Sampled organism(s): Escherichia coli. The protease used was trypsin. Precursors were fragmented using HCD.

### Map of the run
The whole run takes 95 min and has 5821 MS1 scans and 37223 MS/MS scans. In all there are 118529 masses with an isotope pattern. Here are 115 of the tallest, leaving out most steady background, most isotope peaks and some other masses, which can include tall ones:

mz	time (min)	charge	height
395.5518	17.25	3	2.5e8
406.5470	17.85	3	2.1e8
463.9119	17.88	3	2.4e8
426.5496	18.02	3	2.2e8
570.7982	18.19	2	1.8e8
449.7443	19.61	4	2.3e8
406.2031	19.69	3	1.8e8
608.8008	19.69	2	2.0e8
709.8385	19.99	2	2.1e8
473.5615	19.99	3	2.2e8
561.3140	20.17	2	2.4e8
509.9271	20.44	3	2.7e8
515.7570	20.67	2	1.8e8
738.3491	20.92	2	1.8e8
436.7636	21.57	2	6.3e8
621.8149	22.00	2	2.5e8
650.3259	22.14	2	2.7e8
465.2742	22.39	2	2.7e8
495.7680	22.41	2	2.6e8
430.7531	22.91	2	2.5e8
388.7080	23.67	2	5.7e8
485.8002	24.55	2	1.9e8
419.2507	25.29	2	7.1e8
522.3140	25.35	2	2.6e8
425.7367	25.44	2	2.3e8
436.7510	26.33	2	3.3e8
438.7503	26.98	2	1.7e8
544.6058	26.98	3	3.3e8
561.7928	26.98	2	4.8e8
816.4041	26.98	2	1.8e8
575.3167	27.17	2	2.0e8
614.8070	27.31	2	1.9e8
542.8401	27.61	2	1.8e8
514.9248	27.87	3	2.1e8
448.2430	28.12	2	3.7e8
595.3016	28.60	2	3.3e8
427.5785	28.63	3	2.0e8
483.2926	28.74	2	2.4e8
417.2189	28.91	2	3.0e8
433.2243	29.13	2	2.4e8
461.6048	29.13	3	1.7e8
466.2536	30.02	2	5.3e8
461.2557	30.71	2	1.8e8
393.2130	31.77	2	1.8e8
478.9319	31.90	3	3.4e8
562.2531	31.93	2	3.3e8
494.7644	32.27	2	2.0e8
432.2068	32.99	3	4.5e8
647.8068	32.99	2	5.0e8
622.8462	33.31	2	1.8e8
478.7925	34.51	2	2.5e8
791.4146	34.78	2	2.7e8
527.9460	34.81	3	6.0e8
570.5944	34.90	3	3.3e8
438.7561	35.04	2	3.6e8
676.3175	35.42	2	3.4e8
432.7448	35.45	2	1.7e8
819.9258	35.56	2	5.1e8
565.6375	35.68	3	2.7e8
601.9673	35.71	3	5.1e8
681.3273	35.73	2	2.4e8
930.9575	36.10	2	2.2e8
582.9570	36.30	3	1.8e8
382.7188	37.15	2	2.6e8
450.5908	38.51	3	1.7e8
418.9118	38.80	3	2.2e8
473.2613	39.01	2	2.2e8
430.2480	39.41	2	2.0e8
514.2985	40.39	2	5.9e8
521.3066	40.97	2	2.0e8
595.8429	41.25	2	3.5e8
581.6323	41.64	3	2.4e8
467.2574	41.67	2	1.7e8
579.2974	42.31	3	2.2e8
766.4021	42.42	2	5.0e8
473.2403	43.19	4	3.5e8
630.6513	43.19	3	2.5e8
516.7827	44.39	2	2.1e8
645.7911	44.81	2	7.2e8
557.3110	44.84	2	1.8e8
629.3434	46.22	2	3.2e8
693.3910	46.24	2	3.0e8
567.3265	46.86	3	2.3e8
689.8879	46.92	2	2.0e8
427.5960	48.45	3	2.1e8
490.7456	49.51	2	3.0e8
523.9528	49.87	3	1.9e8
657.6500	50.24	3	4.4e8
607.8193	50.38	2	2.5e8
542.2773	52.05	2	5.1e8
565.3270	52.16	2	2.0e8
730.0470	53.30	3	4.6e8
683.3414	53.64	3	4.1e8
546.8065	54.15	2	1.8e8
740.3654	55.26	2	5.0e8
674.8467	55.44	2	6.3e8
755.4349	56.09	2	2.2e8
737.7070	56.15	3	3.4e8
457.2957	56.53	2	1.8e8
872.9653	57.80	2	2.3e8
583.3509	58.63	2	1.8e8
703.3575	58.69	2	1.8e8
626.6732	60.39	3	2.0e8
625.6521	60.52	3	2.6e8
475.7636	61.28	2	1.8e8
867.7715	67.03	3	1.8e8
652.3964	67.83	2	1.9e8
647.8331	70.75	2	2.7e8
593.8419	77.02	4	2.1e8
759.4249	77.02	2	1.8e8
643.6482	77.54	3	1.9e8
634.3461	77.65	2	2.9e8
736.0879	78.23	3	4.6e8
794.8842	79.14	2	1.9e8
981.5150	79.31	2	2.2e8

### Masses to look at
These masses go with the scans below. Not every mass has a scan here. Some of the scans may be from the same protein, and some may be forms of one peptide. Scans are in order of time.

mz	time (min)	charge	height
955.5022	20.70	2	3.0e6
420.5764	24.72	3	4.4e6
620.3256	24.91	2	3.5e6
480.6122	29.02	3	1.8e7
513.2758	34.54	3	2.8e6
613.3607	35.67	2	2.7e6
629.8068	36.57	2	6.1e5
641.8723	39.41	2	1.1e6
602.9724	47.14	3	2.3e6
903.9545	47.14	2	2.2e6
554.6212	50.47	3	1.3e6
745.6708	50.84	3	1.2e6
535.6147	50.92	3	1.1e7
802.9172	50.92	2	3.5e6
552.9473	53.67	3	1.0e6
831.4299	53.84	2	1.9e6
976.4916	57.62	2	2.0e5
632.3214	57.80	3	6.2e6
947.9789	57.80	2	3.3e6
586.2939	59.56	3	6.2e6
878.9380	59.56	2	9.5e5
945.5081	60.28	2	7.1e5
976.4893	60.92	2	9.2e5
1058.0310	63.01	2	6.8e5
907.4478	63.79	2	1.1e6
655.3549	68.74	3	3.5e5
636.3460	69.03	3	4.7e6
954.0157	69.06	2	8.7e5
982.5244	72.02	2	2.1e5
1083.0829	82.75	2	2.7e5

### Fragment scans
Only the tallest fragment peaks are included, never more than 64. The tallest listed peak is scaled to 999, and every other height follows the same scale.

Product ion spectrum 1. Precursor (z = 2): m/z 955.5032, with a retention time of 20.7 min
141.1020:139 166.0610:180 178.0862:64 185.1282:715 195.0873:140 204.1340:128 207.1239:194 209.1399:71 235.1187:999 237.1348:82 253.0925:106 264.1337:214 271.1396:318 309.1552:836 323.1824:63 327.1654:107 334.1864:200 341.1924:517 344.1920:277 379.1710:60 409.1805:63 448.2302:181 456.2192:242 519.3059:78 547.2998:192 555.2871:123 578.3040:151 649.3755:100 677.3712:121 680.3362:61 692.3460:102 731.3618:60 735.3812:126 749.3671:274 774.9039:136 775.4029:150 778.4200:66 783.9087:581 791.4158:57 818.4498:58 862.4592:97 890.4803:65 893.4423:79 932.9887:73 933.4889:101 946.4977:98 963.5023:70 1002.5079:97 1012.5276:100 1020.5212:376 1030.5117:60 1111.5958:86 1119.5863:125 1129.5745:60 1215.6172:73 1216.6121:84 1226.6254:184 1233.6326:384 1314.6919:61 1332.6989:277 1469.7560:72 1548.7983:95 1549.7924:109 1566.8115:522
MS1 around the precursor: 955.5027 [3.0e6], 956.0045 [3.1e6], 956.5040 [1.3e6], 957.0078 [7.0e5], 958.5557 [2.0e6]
Labelled peaks: no assignments
What it could be: unassigned

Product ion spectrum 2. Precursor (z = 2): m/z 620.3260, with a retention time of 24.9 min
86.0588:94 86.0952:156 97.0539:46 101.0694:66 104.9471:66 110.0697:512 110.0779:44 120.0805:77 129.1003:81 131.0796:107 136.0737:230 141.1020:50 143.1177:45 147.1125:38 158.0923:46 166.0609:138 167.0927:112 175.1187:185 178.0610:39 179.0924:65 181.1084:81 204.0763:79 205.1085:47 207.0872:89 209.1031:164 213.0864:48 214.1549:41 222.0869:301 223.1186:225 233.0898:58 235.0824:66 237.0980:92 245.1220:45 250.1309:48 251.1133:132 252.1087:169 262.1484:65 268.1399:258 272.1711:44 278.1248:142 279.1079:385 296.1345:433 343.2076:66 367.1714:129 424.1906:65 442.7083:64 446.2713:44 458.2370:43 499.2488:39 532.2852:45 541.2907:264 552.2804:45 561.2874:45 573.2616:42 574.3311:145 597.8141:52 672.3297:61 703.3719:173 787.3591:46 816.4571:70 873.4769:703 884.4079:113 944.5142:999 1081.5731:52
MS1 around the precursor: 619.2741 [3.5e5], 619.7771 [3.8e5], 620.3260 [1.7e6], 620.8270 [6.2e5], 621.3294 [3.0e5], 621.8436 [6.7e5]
Labelled peaks: 175.1187 [y1 +R], 262.1484 [y2 +S], 446.2713 [y4 +AI], 574.3311 [y5 +Q], 703.3719 [y6 +E], 816.4571 [y7 +I], 873.4769 [y8 +G], 944.5142 [y9 +A], 1081.5731 [y10 +H], 541.2907 [y10 2+], 296.1345 [b2 +(+57.02)-TH], 367.1714 [b3 +A], 424.1906 [b4 +G], 158.0923 [y1-NH3], 245.1220 [y2-NH3], 532.2852 [y10-H2O 2+], 278.1248 [b2-H2O], 131.0796 [a1], 268.1399 [a2], 181.1084 [internal HA-CO], 209.1031 [internal HA], 86.0952 [immonium L/I], 101.0694 [immonium Q], 110.0697 [immonium H]
What it could be:
#1 (+57.02)-THAGIEQAISR, probable

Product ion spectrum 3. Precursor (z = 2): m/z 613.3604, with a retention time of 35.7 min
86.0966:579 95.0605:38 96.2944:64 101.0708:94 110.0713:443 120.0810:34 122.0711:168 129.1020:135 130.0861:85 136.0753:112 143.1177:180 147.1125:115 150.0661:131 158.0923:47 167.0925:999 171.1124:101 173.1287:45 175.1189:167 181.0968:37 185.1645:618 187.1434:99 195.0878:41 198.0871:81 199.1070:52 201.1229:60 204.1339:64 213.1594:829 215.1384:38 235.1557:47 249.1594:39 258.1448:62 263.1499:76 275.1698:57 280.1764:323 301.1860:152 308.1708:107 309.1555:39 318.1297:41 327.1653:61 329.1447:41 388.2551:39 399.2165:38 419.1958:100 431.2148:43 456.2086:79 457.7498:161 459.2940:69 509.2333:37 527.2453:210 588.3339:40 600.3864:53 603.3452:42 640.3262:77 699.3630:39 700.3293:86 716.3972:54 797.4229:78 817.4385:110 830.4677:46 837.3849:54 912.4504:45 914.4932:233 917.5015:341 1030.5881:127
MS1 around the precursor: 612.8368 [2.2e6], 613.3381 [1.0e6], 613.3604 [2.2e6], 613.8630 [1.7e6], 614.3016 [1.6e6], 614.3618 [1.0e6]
Labelled peaks: 147.1125 [y1 +K], 275.1698 [y2 +Q], 388.2551 [y3 +I], 459.2940 [y4 +A], 588.3339 [y5 +E], 716.3972 [y6 +Q], 817.4385 [y7 +T], 914.4932 [y8 +P], 457.7498 [y8 2+], 213.1594 [b2 +VL], 129.1020 [y1-H2O], 130.0861 [y1-NH3], 258.1448 [y2-NH3], 699.3630 [y6-NH3], 185.1645 [a2], 309.1555 [internal PTQ-H2O], 327.1653 [internal PTQ], 329.1447 [internal QEA], 456.2086 [internal PTQE], 527.2453 [internal PTQEA], 640.3262 [internal PTQEAI], 86.0966 [immonium L/I], 101.0708 [immonium Q]
What it could be:
#1 VLVPTQEAIQK, secure

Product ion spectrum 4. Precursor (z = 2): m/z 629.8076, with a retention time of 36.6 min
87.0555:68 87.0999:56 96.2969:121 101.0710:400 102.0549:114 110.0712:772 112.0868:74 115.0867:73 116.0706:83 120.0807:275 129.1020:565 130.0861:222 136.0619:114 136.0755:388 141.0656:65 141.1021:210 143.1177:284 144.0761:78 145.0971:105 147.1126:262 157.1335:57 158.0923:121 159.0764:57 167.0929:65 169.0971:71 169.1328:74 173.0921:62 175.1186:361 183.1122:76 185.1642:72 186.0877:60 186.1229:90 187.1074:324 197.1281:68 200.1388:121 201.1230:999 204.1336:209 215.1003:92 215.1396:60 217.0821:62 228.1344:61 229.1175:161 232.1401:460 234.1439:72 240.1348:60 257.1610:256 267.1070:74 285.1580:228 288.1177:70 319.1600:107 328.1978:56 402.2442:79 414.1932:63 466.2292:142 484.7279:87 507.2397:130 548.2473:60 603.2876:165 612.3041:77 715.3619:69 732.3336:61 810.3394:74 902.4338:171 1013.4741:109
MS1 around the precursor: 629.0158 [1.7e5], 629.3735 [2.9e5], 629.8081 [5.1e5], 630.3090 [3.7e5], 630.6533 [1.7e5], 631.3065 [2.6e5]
Labelled peaks: 147.1126 [y1 +K], 319.1600 [y2 +D(+57.02)], 466.2292 [y3 +F], 603.2876 [y4 +H], 732.3336 [y5 +E], 902.4338 [y7 +GL], 229.1175 [b2 +DI], 414.1932 [b4 +QG], 129.1020 [y1-H2O], 130.0861 [y1-NH3], 1013.4741 [y8-NH3], 507.2397 [y8-NH3 2+], 201.1230 [a2], 101.0710 [immonium Q], 102.0549 [immonium E], 110.0712 [immonium H], 120.0807 [immonium F]
What it could be:
#1 DIQGLEHFD(+57.02)K, favoured
#2 DIQGLEHFDK(+57.02), outside chance
These differ only in where the modification sits.

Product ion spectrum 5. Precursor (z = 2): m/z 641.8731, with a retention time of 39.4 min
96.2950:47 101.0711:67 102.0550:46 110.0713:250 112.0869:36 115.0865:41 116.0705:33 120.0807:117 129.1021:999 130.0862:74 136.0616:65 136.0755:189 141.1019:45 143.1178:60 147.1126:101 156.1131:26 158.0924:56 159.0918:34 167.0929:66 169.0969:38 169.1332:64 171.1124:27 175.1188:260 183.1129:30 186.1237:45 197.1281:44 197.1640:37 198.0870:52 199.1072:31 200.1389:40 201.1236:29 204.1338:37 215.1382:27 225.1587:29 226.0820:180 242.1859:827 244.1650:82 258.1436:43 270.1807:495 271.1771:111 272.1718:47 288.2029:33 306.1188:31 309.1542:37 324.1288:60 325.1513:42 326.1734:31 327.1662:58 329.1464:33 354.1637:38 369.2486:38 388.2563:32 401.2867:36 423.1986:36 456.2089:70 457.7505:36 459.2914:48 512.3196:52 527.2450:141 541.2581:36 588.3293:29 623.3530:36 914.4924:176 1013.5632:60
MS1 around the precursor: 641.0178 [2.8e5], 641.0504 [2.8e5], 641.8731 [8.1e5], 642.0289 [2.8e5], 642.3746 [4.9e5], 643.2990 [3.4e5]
Against scan 3, this peptide measures about 57.03 Da heavier. Recurring here: that scan's y1, y3, y4, y5, y8 and y8 2+. Moved by the same mass: scan 3's b2 to 270.1807.
Labelled peaks: 147.1126 [y1 +K], 388.2563 [y3 +IQ], 459.2914 [y4 +A], 588.3293 [y5 +E], 914.4924 [y8 +PTQ], 457.7505 [y8 2+], 1013.5632 [y9 +V], 270.1807 [b2 +(+57.02)-VL], 369.2486 [b3 +V], 130.0862 [y1-NH3], 258.1436 [y2-NH3], 129.1021 [a1], 242.1859 [a2], 169.1332 [internal VP-CO], 171.1124 [internal PT-CO], 197.1281 [internal VP], 199.1072 [internal PT], 309.1542 [internal PTQ-H2O], 327.1662 [internal PTQ], 329.1464 [internal QEA], 456.2089 [internal PTQE], 527.2450 [internal PTQEA], 101.0711 [immonium Q], 102.0550 [immonium E]
What it could be:
#1 (+57.02)-VLVPTQEAIQK, favoured

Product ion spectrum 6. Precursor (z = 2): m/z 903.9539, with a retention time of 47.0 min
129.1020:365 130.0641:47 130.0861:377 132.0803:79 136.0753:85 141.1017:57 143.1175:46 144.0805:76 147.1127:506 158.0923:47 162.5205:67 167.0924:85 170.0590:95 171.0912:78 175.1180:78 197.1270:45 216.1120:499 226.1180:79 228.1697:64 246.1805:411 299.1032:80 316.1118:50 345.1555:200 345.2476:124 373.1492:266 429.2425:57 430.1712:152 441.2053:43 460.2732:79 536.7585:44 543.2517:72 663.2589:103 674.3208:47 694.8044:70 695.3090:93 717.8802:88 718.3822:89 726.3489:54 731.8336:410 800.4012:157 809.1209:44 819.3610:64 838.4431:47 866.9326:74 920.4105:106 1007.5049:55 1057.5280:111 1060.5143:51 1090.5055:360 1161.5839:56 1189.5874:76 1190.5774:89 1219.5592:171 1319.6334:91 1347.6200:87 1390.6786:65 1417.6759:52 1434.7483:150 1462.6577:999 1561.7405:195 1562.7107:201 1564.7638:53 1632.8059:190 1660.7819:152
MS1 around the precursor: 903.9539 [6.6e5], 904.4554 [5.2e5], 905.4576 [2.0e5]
Labelled peaks: 147.1127 [y1 +K], 246.1805 [y2 +V], 345.2476 [y3 +V], 460.2732 [y4 +D], 1007.5049 [y9], 1434.7483 [y13], 717.8802 [y13 2+], 373.1492 [b2 +(+57.02)-WE], 430.1712 [b3 +G], 543.2517 [b4 +I], 800.4012 [b6 +TR], 1060.5143 [b8 +PY], 1347.6200 [b11 +SAE], 674.3208 [b11 2+], 1462.6577 [b12 +D], 731.8336 [b12 2+], 1561.7405 [b13 +V], 1660.7819 [b14 +V], 129.1020 [y1-H2O], 130.0861 [y1-NH3], 228.1697 [y2-H2O], 216.1120 [a1], 345.1555 [a2], 1319.6334 [a11], 1632.8059 [a14], 316.1118 [internal AED], 663.2589 [internal PYSAED], 136.0753 [immonium Y], 718.3822 [y13 2+ iso1]
What it could be:
#1 (+57.02)-WEGITRPYSAEDVVK, favoured
#2 WE(+57.02)GITRPYSAEDVVK, outside chance
These differ only in where the modification sits.

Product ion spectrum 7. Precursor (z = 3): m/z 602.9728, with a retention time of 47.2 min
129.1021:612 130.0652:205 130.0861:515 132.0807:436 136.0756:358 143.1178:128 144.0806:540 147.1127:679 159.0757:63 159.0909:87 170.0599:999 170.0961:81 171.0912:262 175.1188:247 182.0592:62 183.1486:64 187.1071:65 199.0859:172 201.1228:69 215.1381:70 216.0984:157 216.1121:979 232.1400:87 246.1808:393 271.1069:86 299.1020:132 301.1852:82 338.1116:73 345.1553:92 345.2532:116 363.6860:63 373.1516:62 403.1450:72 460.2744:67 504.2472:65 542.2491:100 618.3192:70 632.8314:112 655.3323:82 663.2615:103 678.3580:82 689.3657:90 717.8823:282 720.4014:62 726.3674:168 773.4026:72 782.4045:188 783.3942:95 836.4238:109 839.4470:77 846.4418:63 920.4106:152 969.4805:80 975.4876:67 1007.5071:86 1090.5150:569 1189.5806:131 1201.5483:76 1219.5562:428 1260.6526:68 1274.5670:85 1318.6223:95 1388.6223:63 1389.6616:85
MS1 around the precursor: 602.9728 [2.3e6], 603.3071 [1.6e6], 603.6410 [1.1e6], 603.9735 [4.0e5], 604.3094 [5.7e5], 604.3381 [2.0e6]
Labelled peaks: 147.1127 [y1 +K], 246.1808 [y2 +V], 345.2532 [y3 +V], 460.2744 [y4 +D], 1007.5071 [y9], 504.2472 [y9 2+], 632.8314 [y11 2+ +TR], 689.3657 [y12 2+ +I], 717.8823 [y13 2+ +G], 782.4045 [y14 2+ +E], 373.1516 [b2 +(+57.02)-WE], 129.1021 [y1-H2O], 130.0861 [y1-NH3], 773.4026 [y14-H2O 2+], 1201.5483 [b10-NH3], 216.1121 [a1], 345.1553 [a2], 403.1450 [internal SAED], 663.2615 [internal PYSAED], 136.0756 [immonium Y], 159.0909 [immonium W]
What it could be:
#1 (+57.02)-WEGITRPYSAEDVVK, favoured

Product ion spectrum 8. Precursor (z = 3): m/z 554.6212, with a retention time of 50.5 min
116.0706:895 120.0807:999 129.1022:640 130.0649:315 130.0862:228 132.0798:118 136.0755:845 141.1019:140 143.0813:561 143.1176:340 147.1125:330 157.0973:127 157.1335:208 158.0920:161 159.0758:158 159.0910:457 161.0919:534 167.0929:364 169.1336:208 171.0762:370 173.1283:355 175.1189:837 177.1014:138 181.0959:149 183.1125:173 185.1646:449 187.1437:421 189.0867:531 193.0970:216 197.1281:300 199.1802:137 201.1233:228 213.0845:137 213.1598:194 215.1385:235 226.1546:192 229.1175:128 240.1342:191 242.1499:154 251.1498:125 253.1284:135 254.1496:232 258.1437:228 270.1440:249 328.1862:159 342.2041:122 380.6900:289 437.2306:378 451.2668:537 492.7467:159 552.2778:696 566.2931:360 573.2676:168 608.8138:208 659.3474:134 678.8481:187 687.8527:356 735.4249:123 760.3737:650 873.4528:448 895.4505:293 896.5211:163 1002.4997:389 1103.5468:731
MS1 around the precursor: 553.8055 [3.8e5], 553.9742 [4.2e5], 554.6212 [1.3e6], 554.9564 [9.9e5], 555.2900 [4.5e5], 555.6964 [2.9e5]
Labelled peaks: 175.1189 [y1 +R], 451.2668 [y3 +YL], 566.2931 [y4 +D], 760.3737 [y5 +H(+57.02)], 380.6900 [y5 2+], 873.4528 [y6 +I], 437.2306 [y6 2+], 1002.4997 [y7 +E], 1103.5468 [y8 +T], 552.2778 [y8 2+], 608.8138 [y9 2+ +I], 659.3474 [y10 2+ +T], 687.8527 [y11 2+ +G], 189.0867 [b2 +ST], 158.0920 [y1-NH3], 492.7467 [y7-H2O 2+], 678.8481 [y11-H2O 2+], 171.0762 [b2-H2O], 270.1440 [b3-H2O], 161.0919 [a2], 129.1022 [internal VG-CO], 157.0973 [internal VG], 159.0758 [internal GT], 173.1283 [internal TV-CO], 183.1125 [internal TV-H2O], 187.1437 [internal TI-CO], 197.1281 [internal TI-H2O], 201.1233 [internal TV], 215.1385 [internal TI], 240.1342 [internal TVG-H2O], 258.1437 [internal TVG], 136.0755 [immonium Y]
What it could be:
#1 STVGTITEIH(+57.02)DYLR, favoured

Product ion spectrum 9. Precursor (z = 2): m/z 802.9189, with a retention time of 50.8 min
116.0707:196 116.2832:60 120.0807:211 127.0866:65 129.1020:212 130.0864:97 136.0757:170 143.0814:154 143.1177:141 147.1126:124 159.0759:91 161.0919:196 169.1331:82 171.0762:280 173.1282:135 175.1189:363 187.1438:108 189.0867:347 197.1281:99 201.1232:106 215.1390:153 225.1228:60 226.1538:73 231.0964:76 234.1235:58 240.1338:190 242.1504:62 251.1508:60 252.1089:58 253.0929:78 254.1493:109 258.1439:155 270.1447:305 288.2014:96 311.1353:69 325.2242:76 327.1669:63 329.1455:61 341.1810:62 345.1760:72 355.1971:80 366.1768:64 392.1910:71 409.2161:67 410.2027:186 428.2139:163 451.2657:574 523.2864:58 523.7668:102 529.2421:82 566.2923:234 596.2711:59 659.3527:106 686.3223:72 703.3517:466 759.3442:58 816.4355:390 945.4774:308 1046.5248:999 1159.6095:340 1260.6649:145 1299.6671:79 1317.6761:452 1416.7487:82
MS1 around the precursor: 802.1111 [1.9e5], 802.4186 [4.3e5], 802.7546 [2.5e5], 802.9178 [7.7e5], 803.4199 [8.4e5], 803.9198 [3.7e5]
Labelled peaks: 175.1189 [y1 +R], 288.2014 [y2 +L], 451.2657 [y3 +Y], 566.2923 [y4 +D], 703.3517 [y5 +H], 816.4355 [y6 +I], 945.4774 [y7 +E], 1046.5248 [y8 +T], 523.7668 [y8 2+], 1159.6095 [y9 +I], 1260.6649 [y10 +T], 1317.6761 [y11 +G], 1416.7487 [y12 +V], 189.0867 [b2 +ST], 345.1760 [b4 +VG], 686.3223 [y5-NH3], 1299.6671 [y11-H2O], 171.0762 [b2-H2O], 270.1447 [b3-H2O], 327.1669 [b4-H2O], 428.2139 [b5-H2O], 161.0919 [a2], 159.0759 [internal GT], 173.1282 [internal TV-CO], 187.1438 [internal TI-CO], 197.1281 [internal TI-H2O], 201.1232 [internal TV], 215.1390 [internal TI], 231.0964 [internal TE], 240.1338 [internal TVG-H2O], 251.1508 [internal IH], 253.0929 [internal HD], 258.1439 [internal TVG], 366.1768 [internal IHD], 529.2421 [internal IHDY], 136.0757 [immonium Y]
What it could be:
#1 STVGTITEIHDYLR, secure

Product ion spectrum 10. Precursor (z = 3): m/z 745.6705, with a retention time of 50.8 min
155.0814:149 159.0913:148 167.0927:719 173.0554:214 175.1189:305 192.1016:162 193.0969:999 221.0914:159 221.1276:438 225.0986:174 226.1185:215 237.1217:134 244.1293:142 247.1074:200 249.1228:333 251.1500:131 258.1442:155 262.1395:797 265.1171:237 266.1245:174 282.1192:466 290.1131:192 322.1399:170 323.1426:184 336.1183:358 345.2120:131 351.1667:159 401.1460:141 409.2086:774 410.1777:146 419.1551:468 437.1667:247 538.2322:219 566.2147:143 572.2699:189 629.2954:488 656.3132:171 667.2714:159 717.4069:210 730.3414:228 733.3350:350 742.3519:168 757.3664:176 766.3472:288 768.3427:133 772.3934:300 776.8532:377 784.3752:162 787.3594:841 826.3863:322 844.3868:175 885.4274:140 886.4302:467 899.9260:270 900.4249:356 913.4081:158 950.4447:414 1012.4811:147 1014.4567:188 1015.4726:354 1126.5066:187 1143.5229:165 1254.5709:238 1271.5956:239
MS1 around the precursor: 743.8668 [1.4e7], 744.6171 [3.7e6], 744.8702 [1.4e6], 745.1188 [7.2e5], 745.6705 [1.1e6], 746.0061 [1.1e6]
Labelled peaks: 262.1395 [y2 +DK], 409.2086 [y3 +F], 572.2699 [y4 +Y], 629.2954 [y5 +G], 730.3414 [y6 +T], 787.3594 [y7 +G], 886.4302 [y8 +V], 1015.4726 [y9 +E], 1143.5229 [y10 +Q], 1271.5956 [y11 +Q], 733.3350 [y12 2+ +H(+57.02)], 776.8532 [y13 2+ +S], 826.3863 [y14 2+ +V], 899.9260 [y15 2+ +F], 950.4447 [y16 2+ +T], 173.0554 [b2 +DG], 336.1183 [b3 +Y], 437.1667 [b4 +T], 244.1293 [y2-H2O], 1126.5066 [y10-NH3], 1254.5709 [y11-NH3], 768.3427 [y13-NH3 2+], 419.1551 [b4-H2O], 538.2322 [b9-NH3 2+], 193.0969 [internal GY-CO], 221.0914 [internal GY], 221.1276 [internal TF-CO], 237.1217 [internal YT-CO], 247.1074 [internal YT-H2O], 249.1228 [internal TF], 258.1442 [internal VGT], 265.1171 [internal YT], 282.1192 [internal SH(+57.02)], 322.1399 [internal GYT], 410.1777 [internal SH(+57.02)Q], 900.4249 [y15 2+ iso1]
What it could be:
#1 DGYTFVSH(+57.02)QQEVGTGYFDK, probable

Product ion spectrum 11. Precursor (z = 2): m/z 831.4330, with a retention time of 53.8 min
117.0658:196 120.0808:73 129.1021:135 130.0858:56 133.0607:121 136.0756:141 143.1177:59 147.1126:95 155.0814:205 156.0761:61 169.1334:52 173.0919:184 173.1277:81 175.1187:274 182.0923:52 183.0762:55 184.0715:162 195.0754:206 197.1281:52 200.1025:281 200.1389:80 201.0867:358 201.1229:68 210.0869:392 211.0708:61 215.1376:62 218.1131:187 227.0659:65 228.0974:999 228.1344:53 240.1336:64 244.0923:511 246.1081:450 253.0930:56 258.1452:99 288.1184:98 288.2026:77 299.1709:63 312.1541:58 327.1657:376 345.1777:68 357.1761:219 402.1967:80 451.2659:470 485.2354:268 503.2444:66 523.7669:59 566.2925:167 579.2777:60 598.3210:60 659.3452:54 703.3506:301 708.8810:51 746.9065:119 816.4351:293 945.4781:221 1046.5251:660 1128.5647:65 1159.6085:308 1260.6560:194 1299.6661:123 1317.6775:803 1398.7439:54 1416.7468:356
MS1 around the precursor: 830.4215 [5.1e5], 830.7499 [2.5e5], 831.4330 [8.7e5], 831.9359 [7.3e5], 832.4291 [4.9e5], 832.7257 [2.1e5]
Labelled peaks: 175.1187 [y1 +R], 288.2026 [y2 +L], 451.2659 [y3 +Y], 566.2925 [y4 +D], 703.3506 [y5 +H], 816.4351 [y6 +I], 945.4781 [y7 +E], 1046.5251 [y8 +T], 523.7669 [y8 2+], 1159.6085 [y9 +I], 1260.6560 [y10 +T], 1317.6775 [y11 +G], 659.3452 [y11 2+], 1416.7468 [y12 +V], 708.8810 [y12 2+], 246.1081 [b2 +(+57.02)-ST], 345.1777 [b3 +V], 402.1967 [b4 +G], 503.2444 [b5 +T], 1299.6661 [y11-H2O], 1398.7439 [y12-H2O], 228.0974 [b2-H2O], 327.1657 [b3-H2O], 485.2354 [b5-H2O], 598.3210 [b6-H2O], 117.0658 [a1], 218.1131 [a2], 173.1277 [internal TV-CO], 197.1281 [internal TI-H2O], 201.1229 [internal TV], 215.1376 [internal TI], 240.1336 [internal TVG-H2O], 253.0930 [internal HD], 258.1452 [internal TVG], 136.0756 [immonium Y]
What it could be:
#1 (+57.02)-STVGTITEIHDYLR, outside chance

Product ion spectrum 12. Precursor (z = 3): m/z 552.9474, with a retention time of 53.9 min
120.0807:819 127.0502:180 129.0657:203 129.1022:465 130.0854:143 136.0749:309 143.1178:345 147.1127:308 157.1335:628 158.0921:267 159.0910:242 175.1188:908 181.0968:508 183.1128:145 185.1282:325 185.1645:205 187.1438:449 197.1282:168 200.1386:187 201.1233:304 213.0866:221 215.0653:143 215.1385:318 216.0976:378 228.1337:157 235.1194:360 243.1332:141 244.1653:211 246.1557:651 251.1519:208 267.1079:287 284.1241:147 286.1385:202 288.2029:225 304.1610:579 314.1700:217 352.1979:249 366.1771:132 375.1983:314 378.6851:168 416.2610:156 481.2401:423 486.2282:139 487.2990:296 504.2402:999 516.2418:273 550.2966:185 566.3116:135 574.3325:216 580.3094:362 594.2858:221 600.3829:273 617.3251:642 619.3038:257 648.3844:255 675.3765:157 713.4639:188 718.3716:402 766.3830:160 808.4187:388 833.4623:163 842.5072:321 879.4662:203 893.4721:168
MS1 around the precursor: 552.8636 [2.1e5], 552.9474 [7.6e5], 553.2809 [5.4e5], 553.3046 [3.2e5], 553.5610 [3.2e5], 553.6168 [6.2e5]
Labelled peaks: 175.1188 [y1 +R], 246.1557 [y2 +A], 375.1983 [y3 +E], 504.2402 [y4 +E], 617.3251 [y5 +I], 718.3716 [y6 +T], 215.1385 [b2 +TI], 352.1979 [b3 +H], 481.2401 [b4 +E], 580.3094 [b5 +V], 808.4187 [b7 +LD], 158.0921 [y1-NH3], 486.2282 [y4-H2O], 197.1282 [b2-H2O], 675.3765 [b6-H2O], 187.1438 [a2], 366.1771 [internal HEV]
What it could be:
#1 TIHEVLDMTIEEAR, secure

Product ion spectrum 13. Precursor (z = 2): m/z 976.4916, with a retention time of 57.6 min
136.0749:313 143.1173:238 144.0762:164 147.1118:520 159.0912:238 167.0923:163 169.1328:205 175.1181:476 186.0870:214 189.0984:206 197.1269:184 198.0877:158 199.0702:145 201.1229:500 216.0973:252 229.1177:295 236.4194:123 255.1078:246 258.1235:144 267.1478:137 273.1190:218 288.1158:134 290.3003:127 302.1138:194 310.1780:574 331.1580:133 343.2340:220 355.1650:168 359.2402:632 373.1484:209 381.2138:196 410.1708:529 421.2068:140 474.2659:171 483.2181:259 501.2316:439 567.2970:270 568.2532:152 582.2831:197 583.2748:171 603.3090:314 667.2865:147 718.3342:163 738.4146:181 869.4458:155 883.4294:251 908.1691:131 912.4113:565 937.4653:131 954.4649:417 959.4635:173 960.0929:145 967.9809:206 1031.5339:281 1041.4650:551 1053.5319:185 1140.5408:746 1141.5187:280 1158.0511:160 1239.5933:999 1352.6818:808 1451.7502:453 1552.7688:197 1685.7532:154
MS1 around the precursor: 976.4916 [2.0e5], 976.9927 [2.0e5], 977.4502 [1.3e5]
Labelled peaks: 175.1181 [y1 +R], 359.2402 [y3 +AI], 474.2659 [y4 +D], 603.3090 [y5 +E], 718.3342 [y6 +D], 912.4113 [y7 +H(+57.02)], 1041.4650 [y8 +E], 1140.5408 [y9 +V], 1239.5933 [y10 +V], 1352.6818 [y11 +I], 1451.7502 [y12 +V], 1552.7688 [y13 +T], 229.1177 [b2 +DL], 501.2316 [b5 +GNT], 483.2181 [b5-H2O], 582.2831 [b6-H2O], 583.2748 [b6-NH3], 201.1229 [a2], 967.9809 [prec-NH3 2+], 198.0877 [internal NT-H2O], 216.0973 [internal NT], 255.1078 [internal GNT-H2O], 273.1190 [internal GNT]
What it could be:
#1 DLGNTVIVVEH(+57.02)DEDAIR, probable

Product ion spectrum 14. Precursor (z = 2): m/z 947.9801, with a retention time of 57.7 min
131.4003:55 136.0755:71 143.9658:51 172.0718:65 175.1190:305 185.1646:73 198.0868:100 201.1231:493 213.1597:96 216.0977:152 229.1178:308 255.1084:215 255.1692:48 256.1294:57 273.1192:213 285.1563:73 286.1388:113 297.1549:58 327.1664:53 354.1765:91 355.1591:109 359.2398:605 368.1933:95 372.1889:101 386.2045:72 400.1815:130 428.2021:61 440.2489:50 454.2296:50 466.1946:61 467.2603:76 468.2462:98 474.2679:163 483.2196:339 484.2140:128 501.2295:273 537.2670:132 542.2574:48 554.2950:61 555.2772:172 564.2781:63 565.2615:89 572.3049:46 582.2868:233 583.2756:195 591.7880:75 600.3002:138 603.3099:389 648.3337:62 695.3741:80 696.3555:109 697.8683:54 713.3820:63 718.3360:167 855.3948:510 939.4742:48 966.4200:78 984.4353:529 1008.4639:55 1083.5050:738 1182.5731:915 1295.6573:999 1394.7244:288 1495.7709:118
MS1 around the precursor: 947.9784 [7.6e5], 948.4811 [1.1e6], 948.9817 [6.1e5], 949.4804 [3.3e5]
Against scan 13, this peptide measures about 57.02 Da lighter. Shared peaks include scan 13's b2, b5, y1, y3, y4, y5 and y6. Moved by the same mass: scan 13's y7 to 855.3948, y8 to 984.4353, y9 to 1083.5050, y10 to 1182.5731, y11 to 1295.6573.
Labelled peaks: 175.1190 [y1 +R], 359.2398 [y3 +AI], 474.2679 [y4 +D], 603.3099 [y5 +E], 718.3360 [y6 +D], 855.3948 [y7 +H], 984.4353 [y8 +E], 1083.5050 [y9 +V], 542.2574 [y9 2+], 1182.5731 [y10 +V], 591.7880 [y10 2+], 1295.6573 [y11 +I], 648.3337 [y11 2+], 1394.7244 [y12 +V], 697.8683 [y12 2+], 1495.7709 [y13 +T], 229.1178 [b2 +DL], 286.1388 [b3 +G], 400.1815 [b4 +N], 501.2295 [b5 +T], 600.3002 [b6 +V], 713.3820 [b7 +I], 966.4200 [y8-H2O], 484.2140 [y8-NH3 2+], 483.2196 [b5-H2O], 582.2868 [b6-H2O], 583.2756 [b6-NH3], 695.3741 [b7-H2O], 696.3555 [b7-NH3], 201.1231 [a2], 372.1889 [a4], 572.3049 [a6], 172.0718 [internal GN], 185.1646 [internal VI-CO], 198.0868 [internal NT-H2O], 213.1597 [internal VI], 216.0977 [internal NT], 255.1084 [internal GNT-H2O], 273.1192 [internal GNT], 285.1563 [internal LGN], 386.2045 [internal LGNT]
What it could be:
#1 DLGNTVIVVEHDEDAIR, secure

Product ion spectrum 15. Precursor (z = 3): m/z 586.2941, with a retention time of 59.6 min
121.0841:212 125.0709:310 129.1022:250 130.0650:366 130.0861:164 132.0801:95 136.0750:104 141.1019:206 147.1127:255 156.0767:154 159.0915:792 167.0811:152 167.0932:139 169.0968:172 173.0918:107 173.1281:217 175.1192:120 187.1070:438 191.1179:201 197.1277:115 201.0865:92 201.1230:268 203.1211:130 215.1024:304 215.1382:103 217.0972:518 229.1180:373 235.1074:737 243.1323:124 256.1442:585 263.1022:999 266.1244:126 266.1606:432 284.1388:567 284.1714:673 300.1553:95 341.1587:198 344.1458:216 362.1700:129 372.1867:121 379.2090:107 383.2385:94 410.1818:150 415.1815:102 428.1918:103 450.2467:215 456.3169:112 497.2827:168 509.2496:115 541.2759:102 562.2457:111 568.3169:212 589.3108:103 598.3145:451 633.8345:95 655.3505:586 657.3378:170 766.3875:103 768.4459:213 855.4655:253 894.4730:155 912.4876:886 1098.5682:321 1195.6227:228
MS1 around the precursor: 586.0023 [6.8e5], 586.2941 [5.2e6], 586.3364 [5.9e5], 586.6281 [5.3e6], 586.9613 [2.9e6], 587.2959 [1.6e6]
Labelled peaks: 147.1127 [y1 +K], 284.1714 [y2 +H], 383.2385 [y3 +V], 497.2827 [y4 +N], 568.3169 [y5 +A], 655.3505 [y6 +S], 855.4655 [y8 +SL], 912.4876 [y9 +G], 1098.5682 [y10 +W], 1195.6227 [y11 +P], 598.3145 [y11 2+], 633.8345 [y12 2+ +A], 263.1022 [b2 +FD], 362.1700 [b3 +V], 562.2457 [b5 +EA], 129.1022 [y1-H2O], 130.0861 [y1-NH3], 266.1606 [y2-H2O], 894.4730 [y9-H2O], 541.2759 [y10-NH3 2+], 589.3108 [y11-H2O 2+], 235.1074 [a2], 141.1019 [internal AP-CO], 169.0968 [internal AP], 173.0918 [internal EA-CO], 173.1281 [internal SL-CO], 187.1070 [internal DV-CO], 201.0865 [internal EA], 201.1230 [internal SL], 215.1024 [internal DV], 229.1180 [internal VE], 256.1442 [internal PW-CO], 284.1388 [internal PW], 300.1553 [internal VEA], 341.1587 [internal PWG], 344.1458 [internal DVE], 372.1867 [internal SANV], 415.1815 [internal DVEA], 428.1918 [internal PWGS], 159.0915 [immonium W]
What it could be:
#1 FDVEAPWGSLSANVHK, secure

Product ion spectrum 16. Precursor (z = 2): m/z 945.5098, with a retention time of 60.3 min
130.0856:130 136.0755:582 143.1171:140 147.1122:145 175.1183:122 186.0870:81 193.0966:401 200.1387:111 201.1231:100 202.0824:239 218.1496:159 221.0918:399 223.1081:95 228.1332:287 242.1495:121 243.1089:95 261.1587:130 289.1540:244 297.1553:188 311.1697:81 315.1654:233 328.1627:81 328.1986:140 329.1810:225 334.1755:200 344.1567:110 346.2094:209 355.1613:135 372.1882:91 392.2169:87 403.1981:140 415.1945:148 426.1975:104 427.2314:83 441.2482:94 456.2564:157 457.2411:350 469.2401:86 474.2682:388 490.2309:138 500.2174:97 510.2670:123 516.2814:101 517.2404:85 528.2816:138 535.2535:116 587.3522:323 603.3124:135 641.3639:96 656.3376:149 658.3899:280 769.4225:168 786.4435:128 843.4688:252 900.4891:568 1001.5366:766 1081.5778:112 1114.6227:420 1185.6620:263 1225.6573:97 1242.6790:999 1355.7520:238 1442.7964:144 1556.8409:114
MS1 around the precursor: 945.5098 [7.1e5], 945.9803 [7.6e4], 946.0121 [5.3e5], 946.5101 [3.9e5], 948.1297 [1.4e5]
Labelled peaks: 147.1122 [y1 +K], 218.1496 [y2 +A], 346.2094 [y3 +Q], 474.2682 [y4 +Q], 587.3522 [y5 +L], 658.3899 [y6 +A], 786.4435 [y7 +Q], 843.4688 [y8 +G], 900.4891 [y9 +G], 1001.5366 [y10 +T], 1114.6227 [y11 +L], 1185.6620 [y12 +A], 1242.6790 [y13 +G], 1355.7520 [y14 +L], 1442.7964 [y15 +S], 1556.8409 [y16 +N], 221.0918 [b2 +GY], 334.1755 [b3 +I], 535.2535 [b5 +NS], 130.0856 [y1-NH3], 200.1387 [y2-H2O], 201.1231 [y2-NH3], 328.1986 [y3-H2O], 329.1810 [y3-NH3], 456.2564 [y4-H2O], 457.2411 [y4-NH3], 641.3639 [y6-NH3], 769.4225 [y7-NH3], 1225.6573 [y13-NH3], 517.2404 [b5-H2O], 193.0966 [a2], 186.0870 [internal GQ], 202.0824 [internal NS], 228.1332 [internal IN], 242.1495 [internal LQ], 243.1089 [internal GGQ], 297.1553 [internal INS-H2O], 315.1654 [internal INS], 328.1627 [internal QQA], 344.1567 [internal TGGQ], 372.1882 [internal NSLG], 441.2482 [internal QALQ], 136.0755 [immonium Y]
What it could be:
#1 GYINSLGALTGGQALQQAK, secure

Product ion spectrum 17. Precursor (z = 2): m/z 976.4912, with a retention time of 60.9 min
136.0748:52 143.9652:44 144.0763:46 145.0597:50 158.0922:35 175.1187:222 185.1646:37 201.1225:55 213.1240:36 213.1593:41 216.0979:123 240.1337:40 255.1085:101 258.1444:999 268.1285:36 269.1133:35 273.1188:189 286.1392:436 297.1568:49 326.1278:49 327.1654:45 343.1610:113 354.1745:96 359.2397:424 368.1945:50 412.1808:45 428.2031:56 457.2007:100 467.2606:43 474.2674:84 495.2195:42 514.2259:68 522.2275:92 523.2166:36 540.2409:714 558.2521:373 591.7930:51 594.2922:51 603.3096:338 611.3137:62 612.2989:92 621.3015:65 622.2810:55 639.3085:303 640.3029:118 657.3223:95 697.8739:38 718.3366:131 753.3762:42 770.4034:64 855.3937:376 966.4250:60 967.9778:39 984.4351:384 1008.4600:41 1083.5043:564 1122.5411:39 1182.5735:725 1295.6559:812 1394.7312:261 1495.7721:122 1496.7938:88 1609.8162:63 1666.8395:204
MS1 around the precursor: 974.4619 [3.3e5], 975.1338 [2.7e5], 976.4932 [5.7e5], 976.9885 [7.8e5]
The same precursor as scan 13, but 3 min later. A modification may sit on another residue here, which would move the fragments between the two sites. The peaks in common include that scan's y1, y3, y4, y5 and y6.
Labelled peaks: 175.1187 [y1 +R], 359.2397 [y3 +AI], 474.2674 [y4 +D], 603.3096 [y5 +E], 718.3366 [y6 +D], 855.3937 [y7 +H], 984.4351 [y8 +E], 1083.5043 [y9 +V], 1182.5735 [y10 +V], 591.7930 [y10 2+], 1295.6559 [y11 +I], 1394.7312 [y12 +V], 1495.7721 [y13 +T], 1609.8162 [y14 +N], 1666.8395 [y15 +G], 286.1392 [b2 +(+57.02)-DL], 343.1610 [b3 +G], 457.2007 [b4 +N], 558.2521 [b5 +T], 657.3223 [b6 +V], 770.4034 [b7 +I], 158.0922 [y1-NH3], 966.4250 [y8-H2O], 268.1285 [b2-H2O], 540.2409 [b5-H2O], 639.3085 [b6-H2O], 753.3762 [b7-NH3], 145.0597 [a1], 258.1444 [a2], 967.9778 [prec-NH3 2+], 185.1646 [internal VI-CO], 201.1225 [internal TV], 213.1593 [internal VI], 216.0979 [internal NT], 255.1085 [internal GNT-H2O], 273.1188 [internal GNT]
What it could be:
#1 (+57.02)-DLGNTVIVVEHDEDAIR, uncertain
#2 D(+57.02)LGNTVIVVEHDEDAIR, outside chance
These differ only in where the modification sits.

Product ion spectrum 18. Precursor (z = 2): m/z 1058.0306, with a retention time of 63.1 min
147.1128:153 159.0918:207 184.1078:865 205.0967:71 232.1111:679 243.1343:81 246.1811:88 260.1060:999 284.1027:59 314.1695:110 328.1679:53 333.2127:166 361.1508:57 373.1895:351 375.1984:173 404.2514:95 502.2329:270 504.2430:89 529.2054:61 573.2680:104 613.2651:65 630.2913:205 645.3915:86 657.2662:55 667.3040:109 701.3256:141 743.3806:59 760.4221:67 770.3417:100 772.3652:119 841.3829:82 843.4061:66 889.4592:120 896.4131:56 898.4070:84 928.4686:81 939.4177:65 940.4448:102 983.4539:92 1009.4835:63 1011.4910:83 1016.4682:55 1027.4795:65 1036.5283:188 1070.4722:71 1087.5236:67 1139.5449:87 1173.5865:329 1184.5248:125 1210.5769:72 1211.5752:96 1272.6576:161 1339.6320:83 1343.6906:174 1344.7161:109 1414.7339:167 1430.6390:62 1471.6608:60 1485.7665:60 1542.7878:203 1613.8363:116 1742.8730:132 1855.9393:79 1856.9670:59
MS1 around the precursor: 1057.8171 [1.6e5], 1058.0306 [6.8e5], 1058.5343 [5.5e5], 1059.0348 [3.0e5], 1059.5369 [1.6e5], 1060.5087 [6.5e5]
Labelled peaks: 147.1128 [y1 +K], 246.1811 [y2 +V], 333.2127 [y3 +S], 404.2514 [y4 +A], 645.3915 [y6 +QL], 760.4221 [y7 +D], 889.4592 [y8 +E], 1036.5283 [y9 +F], 1173.5865 [y10 +H], 1272.6576 [y11 +V], 1343.6906 [y12 +A], 1414.7339 [y13 +A], 1485.7665 [y14 +A], 743.3806 [y14 2+], 1542.7878 [y15 +G], 1613.8363 [y16 +A], 1742.8730 [y17 +E], 1855.9393 [y18 +I], 260.1060 [b2 +(+57.02)-AM], 373.1895 [b3 +I], 502.2329 [b4 +E], 573.2680 [b5 +A], 630.2913 [b6 +G], 701.3256 [b7 +A], 772.3652 [b8 +A], 843.4061 [b9 +A], 232.1111 [a2], 243.1343 [internal IE], 314.1695 [internal IEA], 529.2054 [internal HFED]
What it could be:
#1 (+57.02)-AMIEAGAAAVHFEDQLASVK, favoured

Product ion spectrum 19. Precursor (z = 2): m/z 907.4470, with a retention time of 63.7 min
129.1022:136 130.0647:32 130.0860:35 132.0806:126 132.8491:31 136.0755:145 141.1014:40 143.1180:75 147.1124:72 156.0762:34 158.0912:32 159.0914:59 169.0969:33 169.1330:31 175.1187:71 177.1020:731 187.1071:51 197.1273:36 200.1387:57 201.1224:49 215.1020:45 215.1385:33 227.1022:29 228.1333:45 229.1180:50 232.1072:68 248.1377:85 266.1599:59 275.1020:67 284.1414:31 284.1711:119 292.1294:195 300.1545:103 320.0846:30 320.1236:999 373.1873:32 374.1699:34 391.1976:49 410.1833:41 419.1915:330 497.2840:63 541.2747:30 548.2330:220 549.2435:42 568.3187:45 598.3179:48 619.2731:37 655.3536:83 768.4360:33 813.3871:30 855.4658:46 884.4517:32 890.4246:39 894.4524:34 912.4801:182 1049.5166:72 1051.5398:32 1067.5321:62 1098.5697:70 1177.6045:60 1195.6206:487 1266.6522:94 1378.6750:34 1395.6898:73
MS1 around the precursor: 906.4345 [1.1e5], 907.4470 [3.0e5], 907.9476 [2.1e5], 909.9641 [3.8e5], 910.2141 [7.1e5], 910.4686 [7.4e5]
Compared with scan 15, the neutral mass is about 57.02 Da heavier. The peaks in common include that scan's y4, y5, y6, y8, y9, y10, y11 and y11 2+. Shifted by that mass: scan 15's b2 to 320.1236, b3 to 419.1915, b5 to 619.2731.
Labelled peaks: 147.1124 [y1 +K], 284.1711 [y2 +H], 497.2840 [y4 +NV], 568.3187 [y5 +A], 655.3536 [y6 +S], 768.4360 [y7 +L], 855.4658 [y8 +S], 912.4801 [y9 +G], 1098.5697 [y10 +W], 1195.6206 [y11 +P], 598.3179 [y11 2+], 1266.6522 [y12 +A], 1395.6898 [y13 +E], 320.1236 [b2 +(+57.02)-FD], 419.1915 [b3 +V], 548.2330 [b4 +E], 619.2731 [b5 +A], 129.1022 [y1-H2O], 130.0860 [y1-NH3], 266.1599 [y2-H2O], 541.2747 [y10-NH3 2+], 1177.6045 [y11-H2O], 1378.6750 [y13-NH3], 177.1020 [a1], 292.1294 [a2], 391.1976 [a3], 141.1014 [internal AP-CO], 169.0969 [internal AP], 187.1071 [internal DV-CO], 201.1224 [internal SL], 215.1020 [internal DV], 229.1180 [internal VE], 284.1414 [internal PW], 300.1545 [internal VEA], 159.0914 [immonium W]
What it could be:
#1 (+57.02)-FDVEAPWGSLSANVHK, favoured

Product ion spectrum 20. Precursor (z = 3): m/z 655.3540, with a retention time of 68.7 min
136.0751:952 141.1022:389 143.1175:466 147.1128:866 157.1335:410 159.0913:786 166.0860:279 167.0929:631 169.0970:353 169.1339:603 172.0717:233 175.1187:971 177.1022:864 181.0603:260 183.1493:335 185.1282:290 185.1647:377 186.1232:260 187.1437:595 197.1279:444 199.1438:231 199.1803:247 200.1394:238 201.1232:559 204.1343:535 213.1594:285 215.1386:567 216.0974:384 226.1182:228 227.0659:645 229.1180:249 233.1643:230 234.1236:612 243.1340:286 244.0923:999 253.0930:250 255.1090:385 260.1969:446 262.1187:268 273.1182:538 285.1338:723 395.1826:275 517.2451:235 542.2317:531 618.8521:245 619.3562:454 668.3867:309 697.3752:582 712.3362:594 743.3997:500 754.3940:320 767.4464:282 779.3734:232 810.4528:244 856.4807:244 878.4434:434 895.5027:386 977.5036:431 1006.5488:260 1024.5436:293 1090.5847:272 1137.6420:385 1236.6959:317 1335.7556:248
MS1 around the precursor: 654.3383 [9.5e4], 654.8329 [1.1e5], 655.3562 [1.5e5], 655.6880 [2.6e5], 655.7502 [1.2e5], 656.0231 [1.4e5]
Labelled peaks: 147.1128 [y1 +K], 260.1969 [y2 +I], 895.5027 [y7], 1024.5436 [y8 +E], 1236.6959 [y10 +VI], 618.8521 [y10 2+], 1335.7556 [y11 +V], 668.3867 [y11 2+], 244.0923 [b2 +DQ], 227.0659 [b2-NH3], 216.0974 [a2], 273.1182 [a3]
What it could be:
#1 DQGNTIVVIEH(+57.02)NLDVIK, uncertain
#2 DQGNTIVVIEHNLD(+57.02)VIK, outside chance
These differ only in where the modification sits.

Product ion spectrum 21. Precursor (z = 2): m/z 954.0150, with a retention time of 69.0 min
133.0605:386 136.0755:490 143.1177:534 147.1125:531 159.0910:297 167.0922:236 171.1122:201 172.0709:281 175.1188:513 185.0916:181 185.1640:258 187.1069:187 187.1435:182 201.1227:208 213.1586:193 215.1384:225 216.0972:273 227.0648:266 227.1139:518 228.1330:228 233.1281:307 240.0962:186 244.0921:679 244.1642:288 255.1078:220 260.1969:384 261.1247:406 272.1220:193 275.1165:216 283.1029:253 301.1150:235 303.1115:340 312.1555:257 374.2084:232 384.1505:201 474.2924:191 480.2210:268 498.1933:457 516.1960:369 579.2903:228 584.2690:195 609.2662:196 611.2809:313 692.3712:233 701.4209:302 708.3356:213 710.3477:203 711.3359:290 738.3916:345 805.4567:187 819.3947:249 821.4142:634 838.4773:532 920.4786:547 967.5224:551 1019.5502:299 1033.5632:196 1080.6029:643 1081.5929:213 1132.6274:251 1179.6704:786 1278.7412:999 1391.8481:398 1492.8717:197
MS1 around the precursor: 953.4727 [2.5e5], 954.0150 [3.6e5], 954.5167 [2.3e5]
Labelled peaks: 147.1125 [y1 +K], 260.1969 [y2 +I], 474.2924 [y4 +DV], 701.4209 [y6 +NL], 838.4773 [y7 +H], 967.5224 [y8 +E], 1080.6029 [y9 +I], 1179.6704 [y10 +V], 1278.7412 [y11 +V], 1492.8717 [y13 +TI], 244.0921 [b2 +DQ], 301.1150 [b3 +G], 227.0648 [b2-NH3], 283.1029 [b3-H2O], 498.1933 [b5-H2O], 611.2809 [b6-H2O], 710.3477 [b7-H2O], 711.3359 [b7-NH3], 216.0972 [a2], 172.0709 [internal GN], 185.1640 [internal IV-CO], 187.1435 [internal TI-CO], 213.1586 [internal IV], 215.1384 [internal TI], 228.1330 [internal NL], 480.2210 [internal HNLD]
What it could be:
#1 DQGNTIVVIEHNLDVIK, secure

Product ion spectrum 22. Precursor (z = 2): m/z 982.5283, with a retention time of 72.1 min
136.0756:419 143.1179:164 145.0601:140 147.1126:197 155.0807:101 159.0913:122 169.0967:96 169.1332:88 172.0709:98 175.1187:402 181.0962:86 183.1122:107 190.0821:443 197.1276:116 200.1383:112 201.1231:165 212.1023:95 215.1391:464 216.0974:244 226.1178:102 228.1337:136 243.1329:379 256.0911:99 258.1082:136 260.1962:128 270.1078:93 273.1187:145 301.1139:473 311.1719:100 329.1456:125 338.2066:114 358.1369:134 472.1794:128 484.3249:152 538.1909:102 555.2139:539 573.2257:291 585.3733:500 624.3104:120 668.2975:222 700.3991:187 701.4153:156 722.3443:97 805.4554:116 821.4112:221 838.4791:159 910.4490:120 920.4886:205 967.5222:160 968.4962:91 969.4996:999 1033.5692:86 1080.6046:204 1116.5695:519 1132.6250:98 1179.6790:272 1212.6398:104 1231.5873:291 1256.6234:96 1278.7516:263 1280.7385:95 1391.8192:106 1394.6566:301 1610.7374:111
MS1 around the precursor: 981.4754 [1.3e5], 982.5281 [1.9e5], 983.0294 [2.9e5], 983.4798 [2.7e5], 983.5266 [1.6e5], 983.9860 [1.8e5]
Relative to scan 21, this peptide measures about 57.03 Da heavier. Recurring here: that scan's y1, y2, y6, y7, y8, y9, y10 and y11. Moved by the same mass: scan 21's b2 to 301.1139, b3 to 358.1369.
Labelled peaks: 147.1126 [y1 +K], 260.1962 [y2 +I], 701.4153 [y6], 838.4791 [y7 +H], 967.5222 [y8 +E], 1080.6046 [y9 +I], 1179.6790 [y10 +V], 1278.7516 [y11 +V], 1391.8192 [y12 +I], 301.1139 [b2 +(+57.02)-DQ], 358.1369 [b3 +G], 472.1794 [b4 +N], 573.2257 [b5 +T], 555.2139 [b5-H2O], 668.2975 [b6-H2O], 145.0601 [a1], 273.1187 [a2]
What it could be:
#1 (+57.02)-DQGNTIVVIEHNLDVIK, favoured

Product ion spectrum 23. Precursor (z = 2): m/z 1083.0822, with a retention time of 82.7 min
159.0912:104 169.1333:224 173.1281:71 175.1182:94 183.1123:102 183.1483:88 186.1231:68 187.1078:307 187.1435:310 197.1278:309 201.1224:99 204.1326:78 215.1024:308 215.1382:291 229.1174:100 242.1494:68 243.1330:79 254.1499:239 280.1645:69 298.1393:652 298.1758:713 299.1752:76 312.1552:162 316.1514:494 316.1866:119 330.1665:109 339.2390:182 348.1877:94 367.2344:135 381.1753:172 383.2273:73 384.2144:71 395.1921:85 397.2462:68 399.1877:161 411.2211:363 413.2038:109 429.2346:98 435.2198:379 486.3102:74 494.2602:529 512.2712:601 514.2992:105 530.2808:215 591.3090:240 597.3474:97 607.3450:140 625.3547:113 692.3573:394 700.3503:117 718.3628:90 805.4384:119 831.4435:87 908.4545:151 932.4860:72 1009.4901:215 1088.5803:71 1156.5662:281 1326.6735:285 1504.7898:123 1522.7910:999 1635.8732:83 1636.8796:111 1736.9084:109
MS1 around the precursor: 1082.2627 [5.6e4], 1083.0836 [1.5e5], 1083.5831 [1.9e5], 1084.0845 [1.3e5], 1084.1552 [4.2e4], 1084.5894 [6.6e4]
Labelled peaks: 204.1326 [y2 +GK], 348.1877 [y4 +GS], 435.2198 [y5 +S], 591.3090 [y7 +GV], 692.3573 [y8 +T], 805.4384 [y9 +I], 908.4545 [y10 +C], 1009.4901 [y11 +T], 1156.5662 [y12 +F], 1326.6735 [y14 +GL], 1522.7910 [y16 +PV], 1635.8732 [y17 +L], 1736.9084 [y18 +T], 215.1024 [b2 +DV], 316.1514 [b3 +T], 429.2346 [b4 +L], 530.2808 [b5 +T], 186.1231 [y2-H2O], 1504.7898 [y16-H2O], 298.1393 [b3-H2O], 411.2211 [b4-H2O], 512.2712 [b5-H2O], 625.3547 [b6-H2O], 187.1078 [a2], 169.1333 [internal PV-CO], 173.1281 [internal VT-CO], 183.1123 [internal VT-H2O], 187.1435 [internal TL-CO], 197.1278 [internal PV], 201.1224 [internal VT], 215.1382 [internal TL], 254.1499 [internal PVG], 298.1758 [internal TLT-H2O], 316.1866 [internal TLT], 367.2344 [internal LPVG], 514.2992 [internal PVGLF], 1636.8796 [y17 iso1]
What it could be:
#1 DVTLTLPVGLFTCITGVSGSGK, secure

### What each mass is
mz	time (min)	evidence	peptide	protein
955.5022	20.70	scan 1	unknown	-
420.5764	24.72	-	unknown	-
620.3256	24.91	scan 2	(+57.02)-THAGIEQAISR	aceA
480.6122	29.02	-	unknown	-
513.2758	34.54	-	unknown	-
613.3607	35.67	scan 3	VLVPTQEAIQK	aceA
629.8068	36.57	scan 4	DIQGLEHFD(+57.02)K (uncertain)	uvrA, if the peptide is right
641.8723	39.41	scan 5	(+57.02)-VLVPTQEAIQK (uncertain)	aceA, if the peptide is right
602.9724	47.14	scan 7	(+57.02)-WEGITRPYSAEDVVK (uncertain)	aceA, if the peptide is right
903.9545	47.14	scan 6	(+57.02)-WEGITRPYSAEDVVK (uncertain)	aceA, if the peptide is right
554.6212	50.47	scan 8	STVGTITEIH(+57.02)DYLR (uncertain)	uvrA, if the peptide is right
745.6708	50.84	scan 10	DGYTFVSH(+57.02)QQEVGTGYFDK	aceA
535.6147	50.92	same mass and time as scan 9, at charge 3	STVGTITEIHDYLR	uvrA
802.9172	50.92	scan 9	STVGTITEIHDYLR	uvrA
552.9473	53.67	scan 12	TIHEVLDMTIEEAR	uvrA
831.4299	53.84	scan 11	(+57.02)-STVGTITEIHDYLR (only a guess)	uvrA, if the peptide is right
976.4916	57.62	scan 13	DLGNTVIVVEH(+57.02)DEDAIR	uvrA
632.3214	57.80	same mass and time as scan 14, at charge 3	DLGNTVIVVEHDEDAIR	uvrA
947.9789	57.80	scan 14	DLGNTVIVVEHDEDAIR	uvrA
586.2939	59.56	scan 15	FDVEAPWGSLSANVHK	uvrA
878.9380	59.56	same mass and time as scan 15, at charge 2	FDVEAPWGSLSANVHK	uvrA
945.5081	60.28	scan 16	GYINSLGALTGGQALQQAK	aceA
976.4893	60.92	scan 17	(+57.02)-DLGNTVIVVEHDEDAIR (uncertain)	uvrA, if the peptide is right
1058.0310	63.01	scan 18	(+57.02)-AMIEAGAAAVHFEDQLASVK (uncertain)	aceA, if the peptide is right
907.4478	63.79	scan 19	(+57.02)-FDVEAPWGSLSANVHK (uncertain)	uvrA, if the peptide is right
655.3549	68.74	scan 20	DQGNTIVVIEH(+57.02)NLDVIK (uncertain)	uvrA, if the peptide is right
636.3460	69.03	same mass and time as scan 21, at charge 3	DQGNTIVVIEHNLDVIK	uvrA
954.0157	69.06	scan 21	DQGNTIVVIEHNLDVIK	uvrA
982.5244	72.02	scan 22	(+57.02)-DQGNTIVVIEHNLDVIK (uncertain)	uvrA, if the peptide is right
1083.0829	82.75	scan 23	DVTLTLPVGLFTCITGVSGSGK	uvrA

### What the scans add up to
- Scans 2, 3, 10 and 16: 4 peptides of Isocitrate lyase (aceA, P0A9G6). These scans cover residues 64-82, 202-212, 265-275 and 392-410 of its 434 residues. Scans 5, 6, 7 and 18 may belong here too.
- Scans 9, 12, 13, 14, 15, 21 and 23: 6 peptides of UvrABC system protein A (uvrA, Q8X5U9). These scans cover residues 96-109, 330-345, 536-552, 625-646, 784-797 and 880-896 of its 940 residues. Scans 4, 8, 11, 17, 19, 20 and 22 may belong here too.